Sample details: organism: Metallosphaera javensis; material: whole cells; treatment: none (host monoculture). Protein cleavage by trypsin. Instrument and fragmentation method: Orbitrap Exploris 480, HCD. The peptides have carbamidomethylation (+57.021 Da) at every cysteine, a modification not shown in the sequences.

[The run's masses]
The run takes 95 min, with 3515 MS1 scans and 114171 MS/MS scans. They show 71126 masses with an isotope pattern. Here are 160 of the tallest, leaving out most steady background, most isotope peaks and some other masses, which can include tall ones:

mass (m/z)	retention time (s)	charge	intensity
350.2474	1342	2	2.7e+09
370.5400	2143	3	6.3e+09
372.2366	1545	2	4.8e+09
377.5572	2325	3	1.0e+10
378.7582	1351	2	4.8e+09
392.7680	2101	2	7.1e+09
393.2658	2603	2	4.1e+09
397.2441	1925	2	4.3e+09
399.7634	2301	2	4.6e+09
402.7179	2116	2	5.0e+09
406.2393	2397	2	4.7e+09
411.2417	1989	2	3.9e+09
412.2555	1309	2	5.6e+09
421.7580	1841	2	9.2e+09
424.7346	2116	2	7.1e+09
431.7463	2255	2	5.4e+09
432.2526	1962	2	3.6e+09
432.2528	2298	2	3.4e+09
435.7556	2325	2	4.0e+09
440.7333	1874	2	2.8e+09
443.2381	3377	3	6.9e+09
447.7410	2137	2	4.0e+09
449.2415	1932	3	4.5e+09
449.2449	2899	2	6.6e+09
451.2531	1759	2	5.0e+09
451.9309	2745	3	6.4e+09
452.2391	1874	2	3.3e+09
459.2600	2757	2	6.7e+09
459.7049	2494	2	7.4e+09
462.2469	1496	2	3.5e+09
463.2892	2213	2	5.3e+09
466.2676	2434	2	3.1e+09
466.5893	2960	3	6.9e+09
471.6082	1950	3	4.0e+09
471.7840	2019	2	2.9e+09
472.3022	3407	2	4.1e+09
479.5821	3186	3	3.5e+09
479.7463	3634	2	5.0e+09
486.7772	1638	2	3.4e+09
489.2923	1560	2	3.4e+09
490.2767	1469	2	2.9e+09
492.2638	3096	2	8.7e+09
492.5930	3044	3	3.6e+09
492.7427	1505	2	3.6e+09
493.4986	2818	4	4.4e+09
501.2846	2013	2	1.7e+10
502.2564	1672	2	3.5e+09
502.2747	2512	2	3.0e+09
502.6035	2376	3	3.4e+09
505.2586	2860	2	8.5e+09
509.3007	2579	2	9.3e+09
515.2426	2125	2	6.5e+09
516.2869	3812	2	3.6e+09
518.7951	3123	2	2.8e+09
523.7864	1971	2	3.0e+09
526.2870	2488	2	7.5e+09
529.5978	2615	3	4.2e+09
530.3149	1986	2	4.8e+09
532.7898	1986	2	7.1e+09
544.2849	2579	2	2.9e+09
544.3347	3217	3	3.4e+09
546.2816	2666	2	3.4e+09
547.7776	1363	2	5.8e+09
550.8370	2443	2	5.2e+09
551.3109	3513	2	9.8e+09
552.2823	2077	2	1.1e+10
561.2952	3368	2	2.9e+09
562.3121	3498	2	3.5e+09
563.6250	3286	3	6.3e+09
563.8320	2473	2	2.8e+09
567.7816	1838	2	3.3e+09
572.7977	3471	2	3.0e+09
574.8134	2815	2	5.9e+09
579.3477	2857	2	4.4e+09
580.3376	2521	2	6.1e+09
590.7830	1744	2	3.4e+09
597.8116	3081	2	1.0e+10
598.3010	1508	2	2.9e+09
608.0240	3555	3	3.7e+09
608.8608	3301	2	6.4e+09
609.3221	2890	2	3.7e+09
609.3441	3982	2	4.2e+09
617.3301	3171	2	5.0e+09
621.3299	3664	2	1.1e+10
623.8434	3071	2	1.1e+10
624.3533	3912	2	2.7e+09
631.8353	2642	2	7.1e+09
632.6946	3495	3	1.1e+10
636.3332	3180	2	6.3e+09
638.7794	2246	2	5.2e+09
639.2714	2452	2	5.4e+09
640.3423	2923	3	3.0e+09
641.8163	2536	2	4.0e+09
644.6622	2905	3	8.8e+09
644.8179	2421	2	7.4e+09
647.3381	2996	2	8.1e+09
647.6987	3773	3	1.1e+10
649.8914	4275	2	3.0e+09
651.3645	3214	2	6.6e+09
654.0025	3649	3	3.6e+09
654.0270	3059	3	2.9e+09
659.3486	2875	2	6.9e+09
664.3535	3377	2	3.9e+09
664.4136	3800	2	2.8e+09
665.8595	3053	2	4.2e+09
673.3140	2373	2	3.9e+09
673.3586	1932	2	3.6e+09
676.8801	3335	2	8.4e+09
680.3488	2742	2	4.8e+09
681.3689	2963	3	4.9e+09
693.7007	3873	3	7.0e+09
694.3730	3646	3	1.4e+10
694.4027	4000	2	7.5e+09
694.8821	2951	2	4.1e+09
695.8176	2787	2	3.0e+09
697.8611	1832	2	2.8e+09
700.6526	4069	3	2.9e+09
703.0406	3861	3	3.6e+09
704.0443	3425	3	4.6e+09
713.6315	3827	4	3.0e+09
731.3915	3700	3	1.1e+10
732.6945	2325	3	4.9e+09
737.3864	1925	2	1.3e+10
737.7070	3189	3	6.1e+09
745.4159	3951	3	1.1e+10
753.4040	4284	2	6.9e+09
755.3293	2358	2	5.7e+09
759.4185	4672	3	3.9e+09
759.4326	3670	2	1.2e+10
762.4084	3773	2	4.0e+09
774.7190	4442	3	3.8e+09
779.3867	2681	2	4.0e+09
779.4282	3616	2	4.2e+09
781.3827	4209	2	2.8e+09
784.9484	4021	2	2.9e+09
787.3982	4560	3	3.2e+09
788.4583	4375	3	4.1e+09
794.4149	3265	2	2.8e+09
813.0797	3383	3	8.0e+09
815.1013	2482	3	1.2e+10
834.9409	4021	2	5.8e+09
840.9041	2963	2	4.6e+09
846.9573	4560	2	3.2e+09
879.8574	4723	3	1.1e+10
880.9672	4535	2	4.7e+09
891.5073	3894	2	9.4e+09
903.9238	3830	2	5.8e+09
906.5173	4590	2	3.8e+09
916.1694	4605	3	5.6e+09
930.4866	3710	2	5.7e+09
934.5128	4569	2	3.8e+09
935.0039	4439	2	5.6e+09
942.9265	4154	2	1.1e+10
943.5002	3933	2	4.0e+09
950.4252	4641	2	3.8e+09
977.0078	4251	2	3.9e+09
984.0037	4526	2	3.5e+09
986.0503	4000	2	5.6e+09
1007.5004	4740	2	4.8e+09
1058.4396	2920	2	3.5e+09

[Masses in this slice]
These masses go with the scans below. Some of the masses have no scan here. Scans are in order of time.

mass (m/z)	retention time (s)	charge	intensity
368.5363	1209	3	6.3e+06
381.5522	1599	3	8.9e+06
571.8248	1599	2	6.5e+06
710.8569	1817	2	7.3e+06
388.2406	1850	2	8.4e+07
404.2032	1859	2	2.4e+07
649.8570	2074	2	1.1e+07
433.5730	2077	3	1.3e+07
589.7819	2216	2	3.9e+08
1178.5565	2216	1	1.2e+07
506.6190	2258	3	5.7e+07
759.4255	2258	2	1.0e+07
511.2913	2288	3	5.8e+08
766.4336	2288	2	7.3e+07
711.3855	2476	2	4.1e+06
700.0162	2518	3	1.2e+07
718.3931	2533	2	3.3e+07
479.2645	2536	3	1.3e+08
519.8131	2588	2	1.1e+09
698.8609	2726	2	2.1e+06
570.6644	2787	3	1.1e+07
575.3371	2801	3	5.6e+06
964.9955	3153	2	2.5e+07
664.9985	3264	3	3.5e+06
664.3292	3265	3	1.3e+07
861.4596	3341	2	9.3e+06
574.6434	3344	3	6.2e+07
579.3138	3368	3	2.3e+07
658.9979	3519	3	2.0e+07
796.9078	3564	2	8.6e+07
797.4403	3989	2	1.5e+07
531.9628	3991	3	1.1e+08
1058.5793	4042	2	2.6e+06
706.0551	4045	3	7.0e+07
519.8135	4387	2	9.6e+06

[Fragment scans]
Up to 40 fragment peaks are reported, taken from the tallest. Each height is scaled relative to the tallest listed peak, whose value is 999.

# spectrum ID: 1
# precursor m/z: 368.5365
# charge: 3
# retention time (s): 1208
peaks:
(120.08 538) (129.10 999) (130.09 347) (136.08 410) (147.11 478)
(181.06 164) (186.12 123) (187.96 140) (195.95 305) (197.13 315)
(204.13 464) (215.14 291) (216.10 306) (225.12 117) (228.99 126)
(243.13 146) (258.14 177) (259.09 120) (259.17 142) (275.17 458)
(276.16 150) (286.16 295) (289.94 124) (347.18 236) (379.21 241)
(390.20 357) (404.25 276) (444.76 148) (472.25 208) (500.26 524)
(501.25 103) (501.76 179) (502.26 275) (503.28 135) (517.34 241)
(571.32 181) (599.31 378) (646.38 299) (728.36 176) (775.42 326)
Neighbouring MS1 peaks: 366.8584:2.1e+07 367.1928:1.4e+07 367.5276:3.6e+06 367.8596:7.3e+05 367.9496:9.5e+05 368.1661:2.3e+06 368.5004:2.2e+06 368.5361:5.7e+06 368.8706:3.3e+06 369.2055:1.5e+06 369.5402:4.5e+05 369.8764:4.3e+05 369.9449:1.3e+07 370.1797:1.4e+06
Assignment: SQLEEIKEK
Confidence: 99%
Matched peaks: 129.10 y1-H2O, 130.09 y1-NH3, 147.11 y1, 216.10 b2, 258.14 y2-H2O, 259.17 y4²⁺, 276.16 y2, 379.21 y6-H2O²⁺, 404.25 y3, 444.76 y7²⁺, 517.34 y4, 646.38 y5, 775.42 y6

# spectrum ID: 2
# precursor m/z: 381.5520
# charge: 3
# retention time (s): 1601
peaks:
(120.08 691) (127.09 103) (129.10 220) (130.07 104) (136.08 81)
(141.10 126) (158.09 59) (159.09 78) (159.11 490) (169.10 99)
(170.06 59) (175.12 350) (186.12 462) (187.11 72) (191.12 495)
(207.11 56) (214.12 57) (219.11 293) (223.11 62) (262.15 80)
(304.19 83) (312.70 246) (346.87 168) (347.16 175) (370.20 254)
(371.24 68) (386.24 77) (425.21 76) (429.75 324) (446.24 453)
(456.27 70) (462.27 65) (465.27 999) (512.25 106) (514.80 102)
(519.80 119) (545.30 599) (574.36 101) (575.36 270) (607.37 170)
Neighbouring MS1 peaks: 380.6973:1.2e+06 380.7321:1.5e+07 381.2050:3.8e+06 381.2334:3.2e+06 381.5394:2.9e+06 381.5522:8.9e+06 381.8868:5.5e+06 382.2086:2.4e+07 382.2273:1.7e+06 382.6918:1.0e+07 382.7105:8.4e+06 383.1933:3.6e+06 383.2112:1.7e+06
Assignment: NVASFPRPVR
Confidence: 99%
Matched peaks: 120.08 imm F, 158.09 y1-NH3, 175.12 y1, 186.12 y3²⁺, 214.12 b2, 304.19 y5-NH3²⁺, 312.70 y5²⁺, 371.24 y3, 386.24 y6²⁺, 429.75 y7²⁺, 456.27 y8-H2O²⁺, 465.27 y8²⁺, 514.80 y9²⁺, 607.37 y5-NH3

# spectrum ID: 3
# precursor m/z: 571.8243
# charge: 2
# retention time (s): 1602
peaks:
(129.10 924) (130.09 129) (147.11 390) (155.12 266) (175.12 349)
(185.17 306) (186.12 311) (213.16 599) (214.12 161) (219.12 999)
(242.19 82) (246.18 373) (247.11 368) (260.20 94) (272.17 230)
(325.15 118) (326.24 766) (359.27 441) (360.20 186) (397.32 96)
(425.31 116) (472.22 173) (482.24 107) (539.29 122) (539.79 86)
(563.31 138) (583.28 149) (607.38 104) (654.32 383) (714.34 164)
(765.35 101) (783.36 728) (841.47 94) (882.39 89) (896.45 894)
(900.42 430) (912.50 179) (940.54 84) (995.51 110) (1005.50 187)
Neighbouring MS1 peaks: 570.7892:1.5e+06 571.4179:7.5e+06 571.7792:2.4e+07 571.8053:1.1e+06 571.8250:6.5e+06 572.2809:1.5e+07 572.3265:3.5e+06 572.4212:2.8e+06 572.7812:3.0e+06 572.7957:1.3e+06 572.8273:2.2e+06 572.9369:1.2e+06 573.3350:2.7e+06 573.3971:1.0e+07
Assignment: NVASFPRPVR
Confidence: 60%
Matched peaks: 175.12 y1, 186.12 a2, 214.12 b2, 563.31 precursor-NH3²⁺, 607.38 y5-NH3, 841.47 y7-NH3, 912.50 y8-NH3
Further peaks fit a co-eluting peptide: M[Oxidation]VIEATGYSR/2 at m/z 571.78, with 247.11 b2, 360.20 b3, 482.24 y4, 583.28 y5, 654.32 y6, 783.36 y7, 896.45 y8, 995.51 y9

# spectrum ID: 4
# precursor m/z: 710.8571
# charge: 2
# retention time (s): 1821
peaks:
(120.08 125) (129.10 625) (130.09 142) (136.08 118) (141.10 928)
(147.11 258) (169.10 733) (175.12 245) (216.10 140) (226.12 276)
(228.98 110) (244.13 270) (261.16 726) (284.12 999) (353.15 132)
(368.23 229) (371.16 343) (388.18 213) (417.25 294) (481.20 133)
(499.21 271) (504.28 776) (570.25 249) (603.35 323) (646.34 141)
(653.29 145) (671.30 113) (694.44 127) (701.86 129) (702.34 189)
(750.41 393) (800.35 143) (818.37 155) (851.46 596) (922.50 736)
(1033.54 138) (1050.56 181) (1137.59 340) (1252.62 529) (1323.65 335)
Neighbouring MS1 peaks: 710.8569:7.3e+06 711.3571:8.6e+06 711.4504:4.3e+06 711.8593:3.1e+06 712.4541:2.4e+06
Assignment: PADSQATFVSGVNK
Confidence: 99%
Matched peaks: 120.08 imm F, 129.10 y1-H2O, 130.09 y1-NH3, 141.10 a2, 147.11 y1, 169.10 b2, 216.10 internal-SQ, 244.13 y2-NH3, 261.16 y2, 284.12 b3, 353.15 b4-H2O, 371.16 b4, 388.18 internal-SQAT, 417.25 y4, 481.20 b5-H2O, 499.21 b5, 504.28 y5, 570.25 b6, 603.35 y6, 653.29 b7-H2O, 671.30 b7, 701.86 precursor-H2O²⁺, 702.34 precursor-NH3²⁺, 750.41 y7, 800.35 b8-H2O, 818.37 b8, 851.46 y8, 922.50 y9, 1033.54 y10-NH3, 1050.56 y10, 1137.59 y11, 1252.62 y12, 1323.65 y13

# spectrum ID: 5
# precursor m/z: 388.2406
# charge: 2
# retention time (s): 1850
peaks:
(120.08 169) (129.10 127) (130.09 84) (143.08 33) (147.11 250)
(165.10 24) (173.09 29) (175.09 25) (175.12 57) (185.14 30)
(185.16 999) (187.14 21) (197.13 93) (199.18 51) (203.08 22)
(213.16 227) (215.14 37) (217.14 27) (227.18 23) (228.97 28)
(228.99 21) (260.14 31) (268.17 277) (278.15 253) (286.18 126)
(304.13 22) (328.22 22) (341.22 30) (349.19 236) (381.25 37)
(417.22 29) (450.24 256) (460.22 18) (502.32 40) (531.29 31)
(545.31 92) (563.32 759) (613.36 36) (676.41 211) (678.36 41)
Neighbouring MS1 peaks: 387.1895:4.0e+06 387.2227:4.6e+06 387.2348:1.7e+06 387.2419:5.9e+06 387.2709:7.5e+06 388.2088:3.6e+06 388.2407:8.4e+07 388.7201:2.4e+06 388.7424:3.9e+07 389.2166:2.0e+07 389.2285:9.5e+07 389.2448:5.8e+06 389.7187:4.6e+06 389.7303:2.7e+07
Assignment: VILTAMK
Confidence: 99%
Matched peaks: 129.10 y1-H2O, 130.09 y1-NH3, 147.11 y1, 173.09 internal-TA, 175.09 internal-AM-CO, 185.16 a2, 187.14 internal-LT-CO, 197.13 internal-LT-H2O, 199.18 internal-IL-CO, 203.08 internal-AM, 213.16 b2, 215.14 internal-LT, 227.18 internal-IL, 260.14 y2-H2O, 268.17 internal-LTA-H2O, 278.15 y2, 286.18 internal-LTA, 304.13 internal-TAM, 328.22 internal-ILT, 349.19 y3, 417.22 internal-LTAM, 450.24 y4, 545.31 y5-H2O, 563.32 y5, 676.41 y6

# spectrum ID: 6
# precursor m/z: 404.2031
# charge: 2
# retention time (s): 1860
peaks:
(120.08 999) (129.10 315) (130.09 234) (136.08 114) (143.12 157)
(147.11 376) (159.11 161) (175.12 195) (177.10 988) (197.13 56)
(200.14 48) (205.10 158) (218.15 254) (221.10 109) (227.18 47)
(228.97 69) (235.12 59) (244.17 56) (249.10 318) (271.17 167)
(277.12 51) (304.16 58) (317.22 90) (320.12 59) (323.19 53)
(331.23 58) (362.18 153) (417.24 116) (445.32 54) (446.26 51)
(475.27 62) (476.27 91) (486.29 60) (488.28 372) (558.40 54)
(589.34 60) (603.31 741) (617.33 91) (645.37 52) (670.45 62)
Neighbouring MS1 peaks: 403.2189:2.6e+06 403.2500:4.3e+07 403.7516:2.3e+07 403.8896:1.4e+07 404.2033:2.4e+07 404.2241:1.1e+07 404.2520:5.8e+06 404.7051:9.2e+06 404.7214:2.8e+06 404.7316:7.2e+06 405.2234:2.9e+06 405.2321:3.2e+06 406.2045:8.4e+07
Assignment: GFDALER
Confidence: 99%
Matched peaks: 120.08 imm F, 175.12 y1, 177.10 a2, 205.10 b2, 304.16 y2, 320.12 b3, 417.24 y3, 488.28 y4, 603.31 y5

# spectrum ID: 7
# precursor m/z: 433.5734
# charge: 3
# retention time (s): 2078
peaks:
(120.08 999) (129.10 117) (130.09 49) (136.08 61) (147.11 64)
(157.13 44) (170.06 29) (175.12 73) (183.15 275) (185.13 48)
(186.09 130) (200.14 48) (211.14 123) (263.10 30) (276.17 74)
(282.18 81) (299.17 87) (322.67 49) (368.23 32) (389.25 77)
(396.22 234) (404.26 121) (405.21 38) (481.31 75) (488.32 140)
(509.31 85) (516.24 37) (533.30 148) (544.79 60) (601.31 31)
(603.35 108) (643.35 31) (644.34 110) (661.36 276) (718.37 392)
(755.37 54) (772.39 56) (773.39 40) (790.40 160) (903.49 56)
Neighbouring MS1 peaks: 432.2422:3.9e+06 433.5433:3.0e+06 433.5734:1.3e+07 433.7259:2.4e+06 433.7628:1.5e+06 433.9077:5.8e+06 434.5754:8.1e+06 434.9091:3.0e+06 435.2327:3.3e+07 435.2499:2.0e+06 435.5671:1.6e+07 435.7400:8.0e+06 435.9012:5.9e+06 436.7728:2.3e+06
Assignment: PLANLEQETRK
Confidence: 99%
Matched peaks: 129.10 y1-H2O, 130.09 y1-NH3, 147.11 y1, 157.13 internal-LA-CO, 183.15 a2, 185.13 internal-LA, 186.09 internal-AN, 211.14 b2, 282.18 b3, 299.17 internal-LAN, 322.67 y5-NH3²⁺, 368.23 a4, 396.22 b4, 404.26 y3, 481.31 a5, 509.31 b5, 533.30 y4, 544.79 y9²⁺, 643.35 y5-H2O, 644.34 y5-NH3, 661.36 y5, 772.39 y6-H2O, 790.40 y6, 903.49 y7

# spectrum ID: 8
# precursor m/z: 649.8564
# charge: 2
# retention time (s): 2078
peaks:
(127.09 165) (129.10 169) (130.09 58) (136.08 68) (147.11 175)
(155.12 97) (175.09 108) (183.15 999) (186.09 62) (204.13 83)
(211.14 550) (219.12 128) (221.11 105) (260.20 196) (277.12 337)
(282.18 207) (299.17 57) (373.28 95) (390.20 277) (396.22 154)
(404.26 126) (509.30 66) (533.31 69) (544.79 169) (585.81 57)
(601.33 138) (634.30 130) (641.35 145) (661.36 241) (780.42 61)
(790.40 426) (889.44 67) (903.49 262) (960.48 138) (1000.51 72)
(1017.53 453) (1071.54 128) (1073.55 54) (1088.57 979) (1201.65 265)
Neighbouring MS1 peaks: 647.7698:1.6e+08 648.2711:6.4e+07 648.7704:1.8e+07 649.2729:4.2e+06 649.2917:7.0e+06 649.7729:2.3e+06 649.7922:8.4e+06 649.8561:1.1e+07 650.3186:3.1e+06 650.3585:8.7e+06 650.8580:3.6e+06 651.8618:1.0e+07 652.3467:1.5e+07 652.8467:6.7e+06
The same neutral mass as scan 7, at another charge and at about the same time. The peaks in common include scan 7's b5, y1, y3, y4, y5, y6, y7 and y9²⁺.
Assignment: PLANLEQETRK
Confidence: 99%
Matched peaks: 129.10 y1-H2O, 130.09 y1-NH3, 147.11 y1, 183.15 a2, 186.09 internal-AN, 211.14 b2, 282.18 b3, 299.17 internal-LAN, 396.22 b4, 404.26 y3, 509.30 b5, 533.31 y4, 544.79 y9²⁺, 601.33 y10²⁺, 641.35 precursor-NH3²⁺, 661.36 y5, 790.40 y6, 903.49 y7, 1000.51 y8-NH3, 1017.53 y8, 1071.54 y9-NH3, 1088.57 y9, 1201.65 y10

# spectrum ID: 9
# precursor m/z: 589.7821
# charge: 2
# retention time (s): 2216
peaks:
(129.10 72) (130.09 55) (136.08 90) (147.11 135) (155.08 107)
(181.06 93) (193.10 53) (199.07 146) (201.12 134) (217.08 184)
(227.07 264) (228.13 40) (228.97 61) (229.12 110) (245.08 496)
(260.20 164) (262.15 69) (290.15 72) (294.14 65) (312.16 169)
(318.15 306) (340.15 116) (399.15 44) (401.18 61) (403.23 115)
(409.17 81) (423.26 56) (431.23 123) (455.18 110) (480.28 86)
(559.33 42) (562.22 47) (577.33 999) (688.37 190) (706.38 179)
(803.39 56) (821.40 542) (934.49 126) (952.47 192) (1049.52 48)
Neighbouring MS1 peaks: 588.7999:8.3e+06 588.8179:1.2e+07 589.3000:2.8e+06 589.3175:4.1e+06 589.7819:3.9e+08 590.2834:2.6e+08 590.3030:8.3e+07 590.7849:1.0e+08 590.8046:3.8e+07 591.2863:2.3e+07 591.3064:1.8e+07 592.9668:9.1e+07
Assignment: EDIDEPGYLK
Confidence: 99%
Matched peaks: 129.10 y1-H2O, 130.09 y1-NH3, 136.08 imm Y, 147.11 y1, 155.08 internal-PG, 201.12 internal-DI-CO, 217.08 a2, 227.07 b2-H2O, 229.12 internal-DI, 245.08 b2, 260.20 y2, 318.15 internal-PGY, 340.15 b3-H2O, 399.15 internal-DEPG, 423.26 y3, 431.23 internal-PGYL, 455.18 b4-H2O, 480.28 y4, 577.33 y5, 688.37 y6-H2O, 706.38 y6, 803.39 y7-H2O, 821.40 y7, 934.49 y8, 1049.52 y9

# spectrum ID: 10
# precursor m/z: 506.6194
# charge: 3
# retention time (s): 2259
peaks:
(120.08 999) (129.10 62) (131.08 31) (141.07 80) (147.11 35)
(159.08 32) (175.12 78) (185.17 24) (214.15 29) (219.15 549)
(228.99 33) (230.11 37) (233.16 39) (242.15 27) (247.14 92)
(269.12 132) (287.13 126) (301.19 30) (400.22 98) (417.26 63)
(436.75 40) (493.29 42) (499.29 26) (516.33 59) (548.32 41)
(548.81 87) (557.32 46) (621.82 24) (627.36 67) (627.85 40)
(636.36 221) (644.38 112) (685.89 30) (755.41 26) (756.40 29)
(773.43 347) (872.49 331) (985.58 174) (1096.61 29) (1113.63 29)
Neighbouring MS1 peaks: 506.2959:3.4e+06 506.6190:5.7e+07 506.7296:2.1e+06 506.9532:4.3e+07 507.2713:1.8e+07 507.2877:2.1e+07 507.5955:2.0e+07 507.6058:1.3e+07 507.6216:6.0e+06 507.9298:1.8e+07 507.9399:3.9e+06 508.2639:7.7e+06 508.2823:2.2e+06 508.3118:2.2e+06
Assignment: FVGTQLVEQVNKR
Confidence: 99%
Matched peaks: 120.08 imm F, 131.08 internal-GT-CO, 141.07 internal-GT-H2O, 159.08 internal-GT, 175.12 y1, 214.15 internal-QL-CO, 219.15 a2, 230.11 internal-TQ, 242.15 internal-QL, 247.14 b2, 269.12 internal-GTQ-H2O, 287.13 internal-GTQ, 400.22 internal-GTQL, 417.26 y3, 436.75 y7²⁺, 493.29 y8²⁺, 516.33 y4, 548.32 y9-H2O²⁺, 548.81 y9-NH3²⁺, 557.32 y9²⁺, 627.36 y5-NH3, 627.85 y11-NH3²⁺, 636.36 y11²⁺, 644.38 y5, 685.89 y12²⁺, 755.41 y6-H2O, 756.40 y6-NH3, 773.43 y6, 872.49 y7, 985.58 y8, 1096.61 y9-NH3, 1113.63 y9

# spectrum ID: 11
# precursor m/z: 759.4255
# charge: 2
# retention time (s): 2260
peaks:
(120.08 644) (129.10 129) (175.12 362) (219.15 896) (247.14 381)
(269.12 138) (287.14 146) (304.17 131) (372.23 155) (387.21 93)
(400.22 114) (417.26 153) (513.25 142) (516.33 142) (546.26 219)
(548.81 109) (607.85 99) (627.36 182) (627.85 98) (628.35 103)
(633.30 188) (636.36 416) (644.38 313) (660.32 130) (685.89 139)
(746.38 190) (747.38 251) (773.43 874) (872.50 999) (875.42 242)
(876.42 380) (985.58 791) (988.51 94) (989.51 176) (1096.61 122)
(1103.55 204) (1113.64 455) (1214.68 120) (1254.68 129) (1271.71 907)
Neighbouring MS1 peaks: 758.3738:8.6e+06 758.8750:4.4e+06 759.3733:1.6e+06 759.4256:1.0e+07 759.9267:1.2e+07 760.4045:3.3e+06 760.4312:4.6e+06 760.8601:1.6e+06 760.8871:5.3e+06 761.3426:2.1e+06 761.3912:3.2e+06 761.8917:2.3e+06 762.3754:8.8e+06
Same neutral mass as scan 10, in a different charge state and at about the same time. Recurring here: that scan's y4, y5, y6, y7, y8, y9, y11²⁺ and y12²⁺.
Assignment: FVGTQLVEQVNKR
Confidence: 99%
Matched peaks: 120.08 imm F, 175.12 y1, 219.15 a2, 247.14 b2, 269.12 internal-GTQ-H2O, 287.14 internal-GTQ, 304.17 b3, 387.21 b4-H2O, 417.26 y3, 516.33 y4, 548.81 y9-NH3²⁺, 607.85 y10²⁺, 627.36 y5-NH3, 627.85 y11-NH3²⁺, 628.35 b6-H2O, 636.36 y11²⁺, 644.38 y5, 685.89 y12²⁺, 773.43 y6, 872.50 y7, 985.58 y8, 1096.61 y9-NH3, 1113.64 y9, 1214.68 y10, 1254.68 y11-NH3, 1271.71 y11

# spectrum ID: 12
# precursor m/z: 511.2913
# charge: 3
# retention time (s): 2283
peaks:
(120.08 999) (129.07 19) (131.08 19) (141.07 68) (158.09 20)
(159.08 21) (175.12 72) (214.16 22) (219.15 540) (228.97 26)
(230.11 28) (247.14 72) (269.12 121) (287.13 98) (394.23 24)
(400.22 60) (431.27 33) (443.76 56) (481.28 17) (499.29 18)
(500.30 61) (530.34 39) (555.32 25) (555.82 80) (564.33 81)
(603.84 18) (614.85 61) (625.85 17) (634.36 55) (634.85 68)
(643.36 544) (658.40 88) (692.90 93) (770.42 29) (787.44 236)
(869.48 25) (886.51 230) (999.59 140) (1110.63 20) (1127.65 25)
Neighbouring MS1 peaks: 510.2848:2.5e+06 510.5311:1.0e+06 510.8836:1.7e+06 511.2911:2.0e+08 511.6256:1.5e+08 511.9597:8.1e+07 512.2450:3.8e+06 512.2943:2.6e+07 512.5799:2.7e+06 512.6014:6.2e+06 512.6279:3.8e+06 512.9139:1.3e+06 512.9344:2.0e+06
Compared with scan 11, the neutral mass is about 14.02 Da heavier. The peaks in common include that scan's b2 and y1. Shifted by that mass: that scan's y3 to 431.27, y4 to 530.34, y5 to 658.40, y6 to 787.44, y7 to 886.51.
Assignment: FVGTQLVEQVNK[Methyl]R
Confidence: 90%
Matched peaks: 120.08 imm F, 131.08 internal-GT-CO, 141.07 internal-GT-H2O, 158.09 y1-NH3, 159.08 internal-GT, 175.12 y1, 219.15 a2, 230.11 internal-TQ, 247.14 b2, 269.12 internal-GTQ-H2O, 287.13 internal-GTQ, 394.23 y6²⁺, 400.22 internal-GTQL, 431.27 y3, 443.76 y7²⁺, 500.30 y8²⁺, 530.34 y4, 555.32 y9-H2O²⁺, 555.82 y9-NH3²⁺, 564.33 y9²⁺, 614.85 y10²⁺, 634.36 y11-H2O²⁺, 634.85 y11-NH3²⁺, 643.36 y11²⁺, 658.40 y5, 692.90 y12²⁺, 770.42 y6-NH3, 787.44 y6, 869.48 y7-NH3, 886.51 y7, 999.59 y8, 1110.63 y9-NH3, 1127.65 y9

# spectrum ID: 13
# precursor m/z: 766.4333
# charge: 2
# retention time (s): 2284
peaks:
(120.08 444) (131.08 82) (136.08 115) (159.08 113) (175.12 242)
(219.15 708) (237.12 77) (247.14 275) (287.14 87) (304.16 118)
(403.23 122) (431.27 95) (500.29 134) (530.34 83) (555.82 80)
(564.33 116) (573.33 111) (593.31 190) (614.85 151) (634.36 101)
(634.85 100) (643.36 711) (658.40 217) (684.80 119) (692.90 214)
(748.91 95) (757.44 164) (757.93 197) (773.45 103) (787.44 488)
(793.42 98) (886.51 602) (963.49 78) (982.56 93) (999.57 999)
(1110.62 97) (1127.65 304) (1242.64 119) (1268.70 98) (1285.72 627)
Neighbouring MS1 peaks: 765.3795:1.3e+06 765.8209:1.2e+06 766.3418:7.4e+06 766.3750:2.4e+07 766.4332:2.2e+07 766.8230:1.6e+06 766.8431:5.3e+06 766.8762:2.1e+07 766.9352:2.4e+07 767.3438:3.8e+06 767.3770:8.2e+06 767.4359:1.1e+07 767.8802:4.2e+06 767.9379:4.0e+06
Same neutral mass as scan 12, in a different charge state and at about the same time. The peaks in common include that scan's y5, y6, y7, y9, y9²⁺, y10²⁺, y11²⁺ and y12²⁺.
Assignment: FVGTQLVEQVNK[Methyl]R
Confidence: 90%
Matched peaks: 120.08 imm F, 131.08 internal-GT-CO, 159.08 internal-GT, 175.12 y1, 219.15 a2, 247.14 b2, 287.14 internal-GTQ, 304.16 b3, 431.27 y3, 530.34 y4, 555.82 y9-NH3²⁺, 564.33 y9²⁺, 614.85 y10²⁺, 634.36 y11-H2O²⁺, 634.85 y11-NH3²⁺, 643.36 y11²⁺, 658.40 y5, 692.90 y12²⁺, 787.44 y6, 886.51 y7, 982.56 y8-NH3, 1110.62 y9-NH3, 1127.65 y9, 1268.70 y11-NH3, 1285.72 y11

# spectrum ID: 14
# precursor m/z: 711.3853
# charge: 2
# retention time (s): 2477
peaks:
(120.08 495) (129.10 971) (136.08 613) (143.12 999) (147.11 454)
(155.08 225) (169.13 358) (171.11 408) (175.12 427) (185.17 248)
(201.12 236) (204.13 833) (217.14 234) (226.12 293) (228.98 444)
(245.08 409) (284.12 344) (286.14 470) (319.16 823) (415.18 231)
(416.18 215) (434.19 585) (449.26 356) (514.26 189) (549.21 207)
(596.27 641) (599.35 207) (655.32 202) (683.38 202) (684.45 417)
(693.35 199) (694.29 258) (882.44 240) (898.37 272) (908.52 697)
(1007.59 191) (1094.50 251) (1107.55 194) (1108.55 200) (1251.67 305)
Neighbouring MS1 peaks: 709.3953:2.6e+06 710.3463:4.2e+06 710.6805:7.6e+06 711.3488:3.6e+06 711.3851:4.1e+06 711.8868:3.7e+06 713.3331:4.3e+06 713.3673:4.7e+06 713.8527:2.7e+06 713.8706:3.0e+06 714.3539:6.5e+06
Assignment: GIDEVAQSYLAKK
Confidence: 90%
Matched peaks: 129.10 y1-H2O, 136.08 imm Y, 143.12 a2, 147.11 y1, 171.11 b2, 286.14 b3, 415.18 b4, 514.26 b5, 908.52 y8, 1007.59 y9, 1251.67 y11

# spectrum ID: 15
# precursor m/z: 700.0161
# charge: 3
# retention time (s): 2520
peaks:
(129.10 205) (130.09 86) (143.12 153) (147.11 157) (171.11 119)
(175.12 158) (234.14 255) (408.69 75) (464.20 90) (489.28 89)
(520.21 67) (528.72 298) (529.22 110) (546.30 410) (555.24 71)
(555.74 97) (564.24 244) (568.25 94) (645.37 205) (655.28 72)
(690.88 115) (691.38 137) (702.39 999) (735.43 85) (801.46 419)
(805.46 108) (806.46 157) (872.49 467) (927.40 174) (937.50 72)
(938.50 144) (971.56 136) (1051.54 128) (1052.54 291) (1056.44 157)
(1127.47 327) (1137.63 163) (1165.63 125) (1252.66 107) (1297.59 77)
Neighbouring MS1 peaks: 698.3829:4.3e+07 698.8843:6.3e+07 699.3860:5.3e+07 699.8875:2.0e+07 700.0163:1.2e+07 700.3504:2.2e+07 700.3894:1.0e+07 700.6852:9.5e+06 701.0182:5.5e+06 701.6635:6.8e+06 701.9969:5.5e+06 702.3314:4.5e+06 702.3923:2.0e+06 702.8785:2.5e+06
Assignment: no peptide assigned

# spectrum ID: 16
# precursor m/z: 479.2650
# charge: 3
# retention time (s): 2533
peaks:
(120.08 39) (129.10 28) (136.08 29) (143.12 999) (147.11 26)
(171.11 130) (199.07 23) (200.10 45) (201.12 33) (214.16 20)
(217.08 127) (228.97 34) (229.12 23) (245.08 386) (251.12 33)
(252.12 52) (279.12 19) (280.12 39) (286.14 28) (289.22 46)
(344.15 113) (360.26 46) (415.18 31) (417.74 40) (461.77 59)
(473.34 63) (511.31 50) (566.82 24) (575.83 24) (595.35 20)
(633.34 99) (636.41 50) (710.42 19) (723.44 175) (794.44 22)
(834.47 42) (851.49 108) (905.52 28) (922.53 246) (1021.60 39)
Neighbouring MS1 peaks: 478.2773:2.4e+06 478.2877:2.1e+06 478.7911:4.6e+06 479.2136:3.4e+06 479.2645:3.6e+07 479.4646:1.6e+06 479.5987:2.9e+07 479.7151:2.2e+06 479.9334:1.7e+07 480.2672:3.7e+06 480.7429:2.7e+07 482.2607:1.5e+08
Relative to scan 14, the neutral mass is about 14.02 Da heavier. Shared peaks include that scan's b2, b3, b4 and y1. Shifted by that mass: scan 14's y8 to 922.53, y9 to 1021.60.
Assignment: GIDEVAQSYLAK[Methyl]K
Confidence: 90%
Matched peaks: 129.10 y1-H2O, 136.08 imm Y, 143.12 a2, 147.11 y1, 171.11 b2, 200.10 internal-AQ, 201.12 internal-ID-CO, 214.16 internal-AK[Methyl], 217.08 internal-DE-CO, 229.12 internal-ID, 245.08 internal-DE, 286.14 b3, 289.22 y2, 344.15 internal-DEV, 360.26 y3, 415.18 b4, 417.74 y7-NH3²⁺, 461.77 y8²⁺, 473.34 y4, 511.31 y9²⁺, 566.82 y10-H2O²⁺, 575.83 y10²⁺, 633.34 y11²⁺, 636.41 y5, 723.44 y6, 834.47 y7-NH3, 851.49 y7, 905.52 y8-NH3, 922.53 y8, 1021.60 y9

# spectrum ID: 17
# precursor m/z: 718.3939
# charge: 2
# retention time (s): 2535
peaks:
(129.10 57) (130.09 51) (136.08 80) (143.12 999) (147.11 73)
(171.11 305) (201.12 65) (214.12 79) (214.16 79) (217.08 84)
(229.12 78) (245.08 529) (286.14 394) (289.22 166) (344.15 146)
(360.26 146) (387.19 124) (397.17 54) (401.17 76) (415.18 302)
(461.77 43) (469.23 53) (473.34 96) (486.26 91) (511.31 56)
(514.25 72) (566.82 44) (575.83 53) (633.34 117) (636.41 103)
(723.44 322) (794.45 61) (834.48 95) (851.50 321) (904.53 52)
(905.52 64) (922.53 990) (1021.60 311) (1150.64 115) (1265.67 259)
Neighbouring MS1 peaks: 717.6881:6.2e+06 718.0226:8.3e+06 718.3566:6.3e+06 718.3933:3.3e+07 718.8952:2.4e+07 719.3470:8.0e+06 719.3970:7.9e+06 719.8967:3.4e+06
Same neutral mass as scan 16, at another charge and at about the same time. Recurring here: that scan's y6, y7, y8, y8²⁺, y9, y9²⁺, y10²⁺ and y11²⁺.
Assignment: GIDEVAQSYLAK[Methyl]K
Confidence: 90%
Matched peaks: 129.10 y1-H2O, 130.09 y1-NH3, 136.08 imm Y, 143.12 a2, 147.11 y1, 171.11 b2, 201.12 internal-ID-CO, 214.16 internal-AK[Methyl], 217.08 internal-DE-CO, 229.12 internal-ID, 245.08 internal-DE, 286.14 b3, 289.22 y2, 344.15 internal-DEV, 360.26 y3, 387.19 a4, 397.17 b4-H2O, 415.18 b4, 461.77 y8²⁺, 473.34 y4, 486.26 a5, 511.31 y9²⁺, 514.25 b5, 566.82 y10-H2O²⁺, 575.83 y10²⁺, 633.34 y11²⁺, 636.41 y5, 723.44 y6, 834.48 y7-NH3, 851.50 y7, 904.53 y8-H2O, 922.53 y8, 1021.60 y9, 1150.64 y10, 1265.67 y11

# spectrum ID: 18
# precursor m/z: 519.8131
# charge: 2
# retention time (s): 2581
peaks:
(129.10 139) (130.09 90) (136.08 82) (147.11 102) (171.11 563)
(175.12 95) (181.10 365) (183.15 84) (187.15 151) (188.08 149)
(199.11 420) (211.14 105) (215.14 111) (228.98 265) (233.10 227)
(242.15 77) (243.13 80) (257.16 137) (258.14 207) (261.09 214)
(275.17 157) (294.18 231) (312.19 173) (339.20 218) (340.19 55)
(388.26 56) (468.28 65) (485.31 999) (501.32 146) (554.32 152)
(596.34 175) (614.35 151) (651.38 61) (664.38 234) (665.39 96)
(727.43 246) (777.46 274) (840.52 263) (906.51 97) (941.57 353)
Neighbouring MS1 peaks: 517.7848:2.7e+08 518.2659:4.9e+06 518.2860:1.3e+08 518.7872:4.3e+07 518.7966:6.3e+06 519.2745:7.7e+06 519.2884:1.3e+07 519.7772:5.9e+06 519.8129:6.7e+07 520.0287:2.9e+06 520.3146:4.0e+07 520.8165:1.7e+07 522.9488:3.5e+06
Assignment: PTLLEPLQK
Confidence: 50%
Alternatives: PTLLEPIQK (50%)
These differ only by I and L, which have the same mass.
Matched peaks, assuming the first: 129.10 y1-H2O, 130.09 y1-NH3, 147.11 y1, 171.11 a2, 181.10 b2-H2O, 183.15 internal-PL-CO, 187.15 internal-TL-CO, 199.11 b2, 211.14 internal-PL, 215.14 internal-TL, 242.15 internal-LQ, 243.13 internal-LE, 257.16 y2-H2O, 258.14 y2-NH3, 275.17 y2, 294.18 b3-H2O, 312.19 b3, 339.20 internal-PLQ, 340.19 internal-LEP, 388.26 y3, 468.28 y4-NH3, 485.31 y4, 554.32 b5, 596.34 y5-H2O, 614.35 y5, 651.38 b6, 727.43 y6, 840.52 y7, 941.57 y8

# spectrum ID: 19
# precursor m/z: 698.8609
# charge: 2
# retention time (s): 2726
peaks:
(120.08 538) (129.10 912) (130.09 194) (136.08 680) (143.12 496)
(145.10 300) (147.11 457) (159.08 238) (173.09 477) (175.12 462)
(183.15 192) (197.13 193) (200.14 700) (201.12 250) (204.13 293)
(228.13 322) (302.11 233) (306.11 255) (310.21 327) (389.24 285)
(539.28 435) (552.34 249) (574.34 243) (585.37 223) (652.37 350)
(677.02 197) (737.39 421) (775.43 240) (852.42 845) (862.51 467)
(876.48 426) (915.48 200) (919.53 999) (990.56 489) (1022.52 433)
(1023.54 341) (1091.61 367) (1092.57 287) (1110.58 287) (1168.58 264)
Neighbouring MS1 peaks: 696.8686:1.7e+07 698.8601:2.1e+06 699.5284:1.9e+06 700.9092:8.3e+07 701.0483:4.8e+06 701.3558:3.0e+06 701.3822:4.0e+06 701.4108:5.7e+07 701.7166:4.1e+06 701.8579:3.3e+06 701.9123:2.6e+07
Assignment: TGM[Oxidation]TAGPILSTFGK
Confidence: 99%
Matched peaks: 120.08 imm F, 129.10 y1-H2O, 130.09 y1-NH3, 147.11 y1, 159.08 b2, 204.13 y2, 306.11 b3, 539.28 y5, 652.37 y6, 862.51 y8, 919.53 y9, 990.56 y10, 1091.61 y11

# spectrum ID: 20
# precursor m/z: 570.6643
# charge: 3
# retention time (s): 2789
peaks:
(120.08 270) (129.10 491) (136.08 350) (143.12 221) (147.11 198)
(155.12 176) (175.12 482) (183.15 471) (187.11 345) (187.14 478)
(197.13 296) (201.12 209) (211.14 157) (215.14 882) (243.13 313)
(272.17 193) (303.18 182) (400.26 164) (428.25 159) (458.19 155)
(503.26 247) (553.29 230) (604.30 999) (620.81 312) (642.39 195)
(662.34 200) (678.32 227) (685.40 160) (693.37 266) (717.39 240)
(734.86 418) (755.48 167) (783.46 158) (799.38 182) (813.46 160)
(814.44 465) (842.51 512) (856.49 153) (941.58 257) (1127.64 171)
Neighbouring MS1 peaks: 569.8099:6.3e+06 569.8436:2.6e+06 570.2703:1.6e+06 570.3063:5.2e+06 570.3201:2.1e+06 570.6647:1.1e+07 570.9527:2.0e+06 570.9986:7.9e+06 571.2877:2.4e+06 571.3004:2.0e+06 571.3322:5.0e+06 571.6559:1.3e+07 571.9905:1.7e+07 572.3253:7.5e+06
Assignment: EIILKGEIPITAEQR
Confidence: 99%
Matched peaks: 175.12 y1, 215.14 a2, 243.13 b2, 303.18 y2, 428.25 internal-LKGE, 503.26 y4, 604.30 y5, 717.39 y6, 783.46 b7, 814.44 y7

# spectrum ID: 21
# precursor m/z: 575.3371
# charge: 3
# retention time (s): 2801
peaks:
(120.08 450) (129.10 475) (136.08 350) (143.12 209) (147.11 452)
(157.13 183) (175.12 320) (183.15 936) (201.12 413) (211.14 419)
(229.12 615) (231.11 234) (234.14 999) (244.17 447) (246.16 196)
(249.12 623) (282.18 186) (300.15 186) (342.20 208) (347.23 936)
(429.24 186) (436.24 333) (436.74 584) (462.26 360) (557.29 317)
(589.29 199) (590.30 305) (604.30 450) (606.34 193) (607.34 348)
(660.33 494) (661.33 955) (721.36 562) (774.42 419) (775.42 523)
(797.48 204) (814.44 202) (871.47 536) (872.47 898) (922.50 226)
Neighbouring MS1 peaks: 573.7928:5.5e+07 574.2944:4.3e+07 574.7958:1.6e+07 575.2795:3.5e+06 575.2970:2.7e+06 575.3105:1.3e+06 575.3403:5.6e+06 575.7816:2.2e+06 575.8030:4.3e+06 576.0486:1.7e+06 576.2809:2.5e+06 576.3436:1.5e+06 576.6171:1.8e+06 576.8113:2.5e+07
Assignment: EIILK[Methyl]GEIPITAEQR
Confidence: 25%
Alternatives: E[Methyl]IILKGEIPITAEQR (5%); EIILKGE[Methyl]IPITAEQR (5%)
The peaks do not settle the modification site.
Matched peaks, assuming the first: 175.12 y1, 557.29 y10²⁺, 604.30 y5, 797.48 b7, 814.44 y7

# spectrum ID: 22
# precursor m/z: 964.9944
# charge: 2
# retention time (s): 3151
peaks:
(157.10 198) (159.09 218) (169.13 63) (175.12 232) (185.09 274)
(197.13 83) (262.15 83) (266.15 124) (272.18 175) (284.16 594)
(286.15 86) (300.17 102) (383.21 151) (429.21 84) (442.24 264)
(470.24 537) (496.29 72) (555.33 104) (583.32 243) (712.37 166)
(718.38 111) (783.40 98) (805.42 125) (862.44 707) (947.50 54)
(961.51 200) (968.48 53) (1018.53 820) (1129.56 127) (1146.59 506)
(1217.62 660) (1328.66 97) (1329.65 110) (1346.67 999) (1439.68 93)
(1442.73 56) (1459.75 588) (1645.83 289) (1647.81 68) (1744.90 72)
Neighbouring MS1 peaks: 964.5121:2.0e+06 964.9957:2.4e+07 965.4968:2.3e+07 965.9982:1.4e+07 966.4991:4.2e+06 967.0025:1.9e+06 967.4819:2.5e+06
Assignment: SPVWIEAQGVGSGTANLSR
Confidence: 99%
Matched peaks: 157.10 a2, 159.09 imm W, 169.13 internal-PV-CO, 175.12 y1, 185.09 b2, 197.13 internal-PV, 262.15 y2, 266.15 b3-H2O, 272.18 internal-WI-CO, 284.16 b3, 286.15 internal-VW, 300.17 internal-WI, 383.21 internal-PVW, 429.21 internal-WIE, 442.24 a4, 470.24 b4, 496.29 internal-PVWI, 555.33 a5, 583.32 b5, 712.37 b6, 718.38 y7, 783.40 b7, 805.42 y8, 862.44 y9, 961.51 y10, 968.48 b9, 1018.53 y11, 1129.56 y12-NH3, 1146.59 y12, 1217.62 y13, 1328.66 y14-H2O, 1329.65 y14-NH3, 1346.67 y14, 1442.73 y15-NH3, 1459.75 y15, 1645.83 y16, 1744.90 y17

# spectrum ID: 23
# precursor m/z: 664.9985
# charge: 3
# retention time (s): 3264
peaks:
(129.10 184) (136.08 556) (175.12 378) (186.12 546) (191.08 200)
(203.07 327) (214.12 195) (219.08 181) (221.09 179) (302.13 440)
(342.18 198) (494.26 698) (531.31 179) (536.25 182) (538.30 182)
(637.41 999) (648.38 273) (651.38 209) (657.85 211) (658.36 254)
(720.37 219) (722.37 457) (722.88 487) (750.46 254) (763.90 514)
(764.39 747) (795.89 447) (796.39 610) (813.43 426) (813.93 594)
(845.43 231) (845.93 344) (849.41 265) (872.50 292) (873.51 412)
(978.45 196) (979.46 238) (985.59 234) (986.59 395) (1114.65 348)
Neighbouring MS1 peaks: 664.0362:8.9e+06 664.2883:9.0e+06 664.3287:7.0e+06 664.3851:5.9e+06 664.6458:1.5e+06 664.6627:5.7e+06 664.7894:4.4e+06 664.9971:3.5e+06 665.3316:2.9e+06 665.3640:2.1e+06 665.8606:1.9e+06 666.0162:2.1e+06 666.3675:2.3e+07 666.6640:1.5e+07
Assignment: SDVVM[Oxidation]EVLDSREPELTR selected as M+2
Confidence: 90%
Matched peaks: 175.12 y1, 186.12 y3-H2O²⁺, 203.07 b2, 302.13 b3, 494.26 y8²⁺, 657.85 y11²⁺, 658.36 y11²⁺ 13C, 722.37 y12²⁺, 722.88 y12²⁺ 13C, 763.90 y13-CH4SO²⁺, 764.39 y13-CH4SO²⁺ 13C, 795.89 y13²⁺, 796.39 y13²⁺ 13C, 813.43 y14-CH4SO²⁺, 813.93 y14-CH4SO²⁺ 13C, 845.43 y14²⁺, 845.93 y14²⁺ 13C, 849.41 b15-H2O²⁺

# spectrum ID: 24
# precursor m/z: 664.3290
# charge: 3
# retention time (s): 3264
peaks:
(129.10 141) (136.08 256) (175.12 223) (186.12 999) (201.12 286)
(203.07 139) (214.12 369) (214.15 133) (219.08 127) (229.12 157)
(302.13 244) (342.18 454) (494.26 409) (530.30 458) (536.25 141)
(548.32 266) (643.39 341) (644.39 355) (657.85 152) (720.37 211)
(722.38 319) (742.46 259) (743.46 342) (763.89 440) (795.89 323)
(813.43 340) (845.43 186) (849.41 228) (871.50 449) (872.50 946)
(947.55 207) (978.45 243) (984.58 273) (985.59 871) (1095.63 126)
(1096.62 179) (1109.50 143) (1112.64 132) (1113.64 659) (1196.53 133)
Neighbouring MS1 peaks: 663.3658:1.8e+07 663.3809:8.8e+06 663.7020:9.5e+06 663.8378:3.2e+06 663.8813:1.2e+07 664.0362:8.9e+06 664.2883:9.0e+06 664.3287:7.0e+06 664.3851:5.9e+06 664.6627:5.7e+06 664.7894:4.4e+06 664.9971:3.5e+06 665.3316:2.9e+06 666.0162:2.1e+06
Assignment: SDVVM[Oxidation]EVLDSREPELTR
Confidence: 90%
Matched peaks: 175.12 y1, 186.12 y3-H2O²⁺, 203.07 b2, 302.13 b3, 494.26 y8²⁺, 657.85 y11²⁺, 722.38 y12²⁺, 763.89 y13-CH4SO²⁺, 795.89 y13²⁺, 813.43 y14-CH4SO²⁺, 845.43 y14²⁺, 849.41 b15-H2O²⁺
Further peaks fit a co-eluting peptide: MSMEEAITEMR/2 at m/z 664.29, with 219.08 b2, 536.25 y4, 720.37 y6, 978.45 y8, 1109.50 y9, 1196.53 y10

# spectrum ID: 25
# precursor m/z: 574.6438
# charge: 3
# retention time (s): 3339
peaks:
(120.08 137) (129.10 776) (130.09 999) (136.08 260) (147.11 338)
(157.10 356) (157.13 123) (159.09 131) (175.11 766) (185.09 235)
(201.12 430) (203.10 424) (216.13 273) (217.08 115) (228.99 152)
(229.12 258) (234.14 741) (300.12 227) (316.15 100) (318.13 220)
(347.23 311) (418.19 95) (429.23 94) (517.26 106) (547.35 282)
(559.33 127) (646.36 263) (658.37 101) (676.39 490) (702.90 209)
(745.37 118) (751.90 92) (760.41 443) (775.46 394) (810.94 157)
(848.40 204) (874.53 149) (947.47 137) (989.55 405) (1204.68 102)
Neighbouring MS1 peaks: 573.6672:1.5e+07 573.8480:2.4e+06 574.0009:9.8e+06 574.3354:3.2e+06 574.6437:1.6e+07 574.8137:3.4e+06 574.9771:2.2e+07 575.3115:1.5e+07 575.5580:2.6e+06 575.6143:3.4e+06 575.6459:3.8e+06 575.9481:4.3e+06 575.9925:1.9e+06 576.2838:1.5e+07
Assignment: TTDLSSKDVVESLLSK
Confidence: 99%
Matched peaks: 129.10 y1-H2O, 130.09 y1-NH3, 147.11 y1, 175.11 a2, 185.09 b2-H2O, 201.12 internal-LS, 203.10 b2, 216.13 y2-H2O, 217.08 internal-TD, 229.12 internal-DL, 234.14 y2, 300.12 b3-H2O, 316.15 internal-DLS, 318.13 b3, 347.23 y3, 418.19 internal-SSKD, 547.35 y5, 559.33 y10²⁺, 646.36 y12²⁺, 658.37 y6-H2O, 676.39 y6, 702.90 y13²⁺, 751.90 y14-NH3²⁺, 760.41 y14²⁺, 775.46 y7, 810.94 y15²⁺, 848.40 b8, 874.53 y8, 947.47 b9, 989.55 y9, 1204.68 y11

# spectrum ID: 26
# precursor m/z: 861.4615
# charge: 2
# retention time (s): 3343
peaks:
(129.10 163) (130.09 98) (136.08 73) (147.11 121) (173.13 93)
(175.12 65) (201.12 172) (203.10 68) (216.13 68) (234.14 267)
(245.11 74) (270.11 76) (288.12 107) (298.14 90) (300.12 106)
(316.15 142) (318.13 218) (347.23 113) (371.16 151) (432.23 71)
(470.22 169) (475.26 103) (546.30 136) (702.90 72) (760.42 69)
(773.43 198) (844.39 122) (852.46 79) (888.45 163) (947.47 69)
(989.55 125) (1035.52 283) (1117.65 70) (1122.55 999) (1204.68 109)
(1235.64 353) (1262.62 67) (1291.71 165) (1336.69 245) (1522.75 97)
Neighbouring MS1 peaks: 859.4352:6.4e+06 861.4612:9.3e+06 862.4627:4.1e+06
Same neutral mass as scan 25, in a different charge state and at about the same time. The peaks in common include that scan's b9, y1, y2, y3, y9, y11, y13²⁺ and y14²⁺.
Assignment: TTDLSSKDVVESLLSK
Confidence: 99%
Matched peaks: 129.10 y1-H2O, 130.09 y1-NH3, 147.11 y1, 203.10 b2, 216.13 y2-H2O, 234.14 y2, 300.12 b3-H2O, 318.13 b3, 347.23 y3, 702.90 y13²⁺, 760.42 y14²⁺, 852.46 precursor-H2O²⁺, 947.47 b9, 989.55 y9, 1117.65 y10, 1204.68 y11, 1262.62 b12, 1291.71 y12
Further peaks fit a co-eluting peptide: VTDATISFDNIASVNR/2 at m/z 861.94, with 175.12 y1, 201.12 b2, 316.15 b3, 475.26 y4, 546.30 y5, 773.43 y7, 888.45 y8, 1035.52 y9, 1122.55 y10, 1235.64 y11, 1336.69 y12, 1522.75 y14

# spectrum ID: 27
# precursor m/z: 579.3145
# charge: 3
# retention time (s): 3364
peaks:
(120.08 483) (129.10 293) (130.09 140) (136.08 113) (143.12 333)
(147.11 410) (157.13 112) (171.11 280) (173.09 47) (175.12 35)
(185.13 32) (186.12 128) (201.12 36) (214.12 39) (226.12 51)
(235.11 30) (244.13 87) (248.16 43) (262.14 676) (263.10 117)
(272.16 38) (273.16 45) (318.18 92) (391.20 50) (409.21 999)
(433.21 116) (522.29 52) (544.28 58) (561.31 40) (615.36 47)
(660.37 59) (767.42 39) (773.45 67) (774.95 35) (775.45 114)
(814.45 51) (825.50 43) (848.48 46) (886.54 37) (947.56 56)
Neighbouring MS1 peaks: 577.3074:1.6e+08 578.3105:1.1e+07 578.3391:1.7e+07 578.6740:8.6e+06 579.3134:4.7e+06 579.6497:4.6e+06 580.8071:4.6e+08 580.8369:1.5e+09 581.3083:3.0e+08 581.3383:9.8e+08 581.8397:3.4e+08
Assignment: TTDLSSK[Methyl]DVVESLLSK
Confidence: 15%
Alternatives: TTD[Methyl]LSSKDVVESLLSK (10%); TTDLSSKD[Methyl]VVESLLSK (10%)
The peaks do not settle the modification site.
Matched peaks, assuming the first: 129.10 y1-H2O, 130.09 y1-NH3, 147.11 y1, 767.42 y14²⁺, 775.45 y7

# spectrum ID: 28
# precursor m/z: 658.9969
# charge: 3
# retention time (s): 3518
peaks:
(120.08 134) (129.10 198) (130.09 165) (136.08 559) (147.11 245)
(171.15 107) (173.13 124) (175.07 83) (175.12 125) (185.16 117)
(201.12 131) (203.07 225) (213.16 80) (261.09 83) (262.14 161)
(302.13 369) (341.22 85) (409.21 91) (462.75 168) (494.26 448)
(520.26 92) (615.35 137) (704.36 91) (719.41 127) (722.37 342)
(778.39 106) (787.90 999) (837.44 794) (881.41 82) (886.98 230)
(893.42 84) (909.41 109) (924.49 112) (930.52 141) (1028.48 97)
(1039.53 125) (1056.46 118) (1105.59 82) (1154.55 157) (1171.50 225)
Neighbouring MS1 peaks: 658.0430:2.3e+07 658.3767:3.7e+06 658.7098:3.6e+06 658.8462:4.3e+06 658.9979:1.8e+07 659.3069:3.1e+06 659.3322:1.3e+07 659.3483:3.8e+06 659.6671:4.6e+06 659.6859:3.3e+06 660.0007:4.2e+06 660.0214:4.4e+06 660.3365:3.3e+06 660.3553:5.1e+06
Against scan 24, the neutral mass is about 16.00 Da lighter. Recurring here: scan 24's b2, b3, y1, y8²⁺ and y12²⁺. Moved by the same mass, divided by the ion's charge: scan 24's y13²⁺ to 787.90, y14²⁺ to 837.44.
Assignment: SDVVMEVLDSREPELTR
Confidence: 90%
Matched peaks: 175.07 a2, 175.12 y1, 185.16 internal-VL-CO, 203.07 b2, 213.16 internal-VL, 261.09 internal-ME, 302.13 b3, 494.26 y8²⁺, 615.35 y5, 722.37 y12²⁺, 787.90 y13²⁺, 837.44 y14²⁺

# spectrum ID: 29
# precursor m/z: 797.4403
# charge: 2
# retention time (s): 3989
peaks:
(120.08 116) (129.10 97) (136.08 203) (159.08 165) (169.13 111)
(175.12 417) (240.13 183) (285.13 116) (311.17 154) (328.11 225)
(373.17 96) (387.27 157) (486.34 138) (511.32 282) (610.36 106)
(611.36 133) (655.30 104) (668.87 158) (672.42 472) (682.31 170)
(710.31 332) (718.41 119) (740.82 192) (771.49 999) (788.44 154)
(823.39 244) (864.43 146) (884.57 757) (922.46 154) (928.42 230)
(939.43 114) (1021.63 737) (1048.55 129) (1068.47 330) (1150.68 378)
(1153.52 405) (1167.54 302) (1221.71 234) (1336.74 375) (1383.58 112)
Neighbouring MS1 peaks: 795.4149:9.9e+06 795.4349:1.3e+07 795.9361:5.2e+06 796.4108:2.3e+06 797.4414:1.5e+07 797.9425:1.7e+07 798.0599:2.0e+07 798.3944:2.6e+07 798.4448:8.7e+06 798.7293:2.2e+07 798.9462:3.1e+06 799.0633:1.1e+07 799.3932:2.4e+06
Assignment: GTVDAEHIVWVLVR
Confidence: 99%
Matched peaks: 159.08 b2, 175.12 y1, 240.13 b3-H2O, 373.17 b4, 387.27 y3, 486.34 y4, 511.32 y8²⁺, 611.36 y10²⁺, 668.87 y11²⁺, 672.42 y5, 710.31 b7, 718.41 y12²⁺, 771.49 y6, 788.44 precursor-H2O²⁺, 823.39 b8, 884.57 y7, 922.46 b9, 1021.63 y8, 1150.68 y9, 1221.71 y10, 1336.74 y11
Further peaks fit a co-eluting peptide: FHPNVTQDEVIALSM[Oxidation]IM[Oxidation]TWK/3 at m/z 798.06, with 285.13 b2, 928.42 y7, 939.43 b8, 1068.47 b9, 1167.54 b10

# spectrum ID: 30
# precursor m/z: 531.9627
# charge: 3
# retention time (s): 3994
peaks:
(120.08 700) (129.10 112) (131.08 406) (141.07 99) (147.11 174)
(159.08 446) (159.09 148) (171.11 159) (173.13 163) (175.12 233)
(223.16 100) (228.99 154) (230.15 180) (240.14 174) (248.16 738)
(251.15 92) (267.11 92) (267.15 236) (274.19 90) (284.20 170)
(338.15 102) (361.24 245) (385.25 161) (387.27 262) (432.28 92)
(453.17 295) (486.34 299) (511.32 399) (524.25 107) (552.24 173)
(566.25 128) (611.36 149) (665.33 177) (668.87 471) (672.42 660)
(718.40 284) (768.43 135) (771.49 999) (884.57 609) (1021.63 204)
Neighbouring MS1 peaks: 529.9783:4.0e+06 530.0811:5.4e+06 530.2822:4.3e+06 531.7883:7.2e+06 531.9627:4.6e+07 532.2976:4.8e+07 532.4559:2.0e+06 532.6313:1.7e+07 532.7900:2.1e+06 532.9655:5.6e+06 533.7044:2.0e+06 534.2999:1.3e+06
Same neutral mass as scan 29, in a different charge state and at about the same time. Shared peaks include that scan's y5, y6, y7, y8, y8²⁺, y10²⁺, y11²⁺ and y12²⁺.
Assignment: GTVDAEHIVWVLVR
Confidence: 99%
Matched peaks: 131.08 a2, 141.07 b2-H2O, 159.08 b2, 159.09 imm W, 175.12 y1, 223.16 internal-HI-CO, 230.15 a3, 240.14 b3-H2O, 251.15 internal-HI, 267.11 internal-EH, 274.19 y2, 338.15 internal-AEH, 387.27 y3, 453.17 internal-DAEH, 486.34 y4, 511.32 y8²⁺, 611.36 y10²⁺, 668.87 y11²⁺, 672.42 y5, 718.40 y12²⁺, 771.49 y6, 884.57 y7, 1021.63 y8

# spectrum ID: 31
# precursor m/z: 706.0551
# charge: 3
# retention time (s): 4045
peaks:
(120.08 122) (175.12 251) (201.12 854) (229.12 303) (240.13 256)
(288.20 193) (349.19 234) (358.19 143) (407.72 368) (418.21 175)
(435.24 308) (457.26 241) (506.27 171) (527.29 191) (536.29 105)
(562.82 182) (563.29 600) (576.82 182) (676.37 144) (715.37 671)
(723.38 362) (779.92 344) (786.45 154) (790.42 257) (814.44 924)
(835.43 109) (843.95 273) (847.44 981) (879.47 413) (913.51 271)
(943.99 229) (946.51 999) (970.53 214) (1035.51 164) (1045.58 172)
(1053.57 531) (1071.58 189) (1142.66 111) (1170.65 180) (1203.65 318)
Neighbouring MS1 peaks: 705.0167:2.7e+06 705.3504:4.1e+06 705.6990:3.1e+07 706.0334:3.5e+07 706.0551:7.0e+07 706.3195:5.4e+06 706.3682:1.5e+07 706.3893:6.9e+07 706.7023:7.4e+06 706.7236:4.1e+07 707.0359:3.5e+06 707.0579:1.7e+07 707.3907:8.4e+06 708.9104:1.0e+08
Assignment: RDGTITAVVGTVVGNLGAPYR
Confidence: 99%
Matched peaks: 175.12 y1, 201.12 internal-TV, 349.19 b7-H2O²⁺, 358.19 b7²⁺, 407.72 b8²⁺, 418.21 y3-NH3, 435.24 y3, 457.26 b9²⁺, 506.27 y4, 527.29 b11-H2O²⁺, 536.29 b11²⁺, 563.29 y5, 576.82 b12-H2O²⁺, 676.37 y6, 715.37 b7, 786.45 a8, 790.42 y7, 814.44 b8, 847.44 y8, 913.51 b9, 946.51 y9, 970.53 b10, 1045.58 y10, 1053.57 b11-H2O, 1071.58 b11, 1142.66 a12, 1170.65 b12, 1203.65 y12

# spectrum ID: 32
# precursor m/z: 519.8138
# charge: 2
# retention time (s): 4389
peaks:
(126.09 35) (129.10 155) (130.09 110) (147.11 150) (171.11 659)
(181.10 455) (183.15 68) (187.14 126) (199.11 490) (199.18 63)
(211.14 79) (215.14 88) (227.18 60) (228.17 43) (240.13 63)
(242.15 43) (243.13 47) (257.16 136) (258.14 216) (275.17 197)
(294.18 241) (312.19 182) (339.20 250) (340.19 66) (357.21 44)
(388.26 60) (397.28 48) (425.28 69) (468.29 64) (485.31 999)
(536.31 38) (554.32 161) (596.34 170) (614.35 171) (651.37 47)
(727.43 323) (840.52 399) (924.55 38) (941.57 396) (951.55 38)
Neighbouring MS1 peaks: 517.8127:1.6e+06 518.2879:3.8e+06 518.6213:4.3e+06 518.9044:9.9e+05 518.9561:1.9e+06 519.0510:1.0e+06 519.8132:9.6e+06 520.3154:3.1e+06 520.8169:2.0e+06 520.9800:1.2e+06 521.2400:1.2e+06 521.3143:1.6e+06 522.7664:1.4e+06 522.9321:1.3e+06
Assignment: PTLLEPLQK
Confidence: 50%
Alternatives: PTLLEPIQK (50%)
These differ only by I and L, which have the same mass.
Matched peaks, assuming the first: 129.10 y1-H2O, 130.09 y1-NH3, 147.11 y1, 171.11 a2, 181.10 b2-H2O, 183.15 internal-PL-CO, 187.14 internal-TL-CO, 199.11 b2, 199.18 internal-LL-CO, 211.14 internal-PL, 215.14 internal-TL, 227.18 internal-LL, 242.15 internal-LQ, 243.13 internal-LE, 257.16 y2-H2O, 258.14 y2-NH3, 275.17 y2, 294.18 b3-H2O, 312.19 b3, 339.20 internal-PLQ, 388.26 y3, 397.28 a4, 425.28 b4, 485.31 y4, 536.31 b5-H2O, 554.32 b5, 596.34 y5-H2O, 614.35 y5, 651.37 b6, 727.43 y6, 840.52 y7, 941.57 y8

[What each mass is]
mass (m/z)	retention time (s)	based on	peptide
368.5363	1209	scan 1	SQLEEIKEK
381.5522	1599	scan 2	NVASFPRPVR
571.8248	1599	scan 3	NVASFPRPVR (uncertain)
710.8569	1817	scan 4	PADSQATFVSGVNK
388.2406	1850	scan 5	VILTAMK
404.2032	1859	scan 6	GFDALER
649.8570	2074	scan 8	PLANLEQETRK
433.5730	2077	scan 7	PLANLEQETRK
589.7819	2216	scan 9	EDIDEPGYLK
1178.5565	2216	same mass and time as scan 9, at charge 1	EDIDEPGYLK
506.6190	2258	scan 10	FVGTQLVEQVNKR
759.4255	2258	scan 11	FVGTQLVEQVNKR
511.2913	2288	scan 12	FVGTQLVEQVNK[Methyl]R
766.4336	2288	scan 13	FVGTQLVEQVNK[Methyl]R
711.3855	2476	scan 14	GIDEVAQSYLAKK
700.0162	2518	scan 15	unassigned
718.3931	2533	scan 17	GIDEVAQSYLAK[Methyl]K
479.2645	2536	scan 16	GIDEVAQSYLAK[Methyl]K
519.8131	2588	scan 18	PTLLEPLQK (I or L uncertain)
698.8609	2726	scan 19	TGM[Oxidation]TAGPILSTFGK
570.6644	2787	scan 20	EIILKGEIPITAEQR
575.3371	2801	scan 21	EIILK[Methyl]GEIPITAEQR (only a guess)
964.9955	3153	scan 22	SPVWIEAQGVGSGTANLSR
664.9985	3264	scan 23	SDVVM[Oxidation]EVLDSREPELTR selected as M+2
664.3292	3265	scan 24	SDVVM[Oxidation]EVLDSREPELTR
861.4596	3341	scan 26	TTDLSSKDVVESLLSK
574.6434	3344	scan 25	TTDLSSKDVVESLLSK
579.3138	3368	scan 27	TTDLSSK[Methyl]DVVESLLSK (only a guess)
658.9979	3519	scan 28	SDVVMEVLDSREPELTR
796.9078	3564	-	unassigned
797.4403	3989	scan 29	GTVDAEHIVWVLVR
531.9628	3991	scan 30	GTVDAEHIVWVLVR
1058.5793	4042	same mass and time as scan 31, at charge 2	RDGTITAVVGTVVGNLGAPYR
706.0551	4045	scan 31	RDGTITAVVGTVVGNLGAPYR
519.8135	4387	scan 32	PTLLEPLQK (I or L uncertain)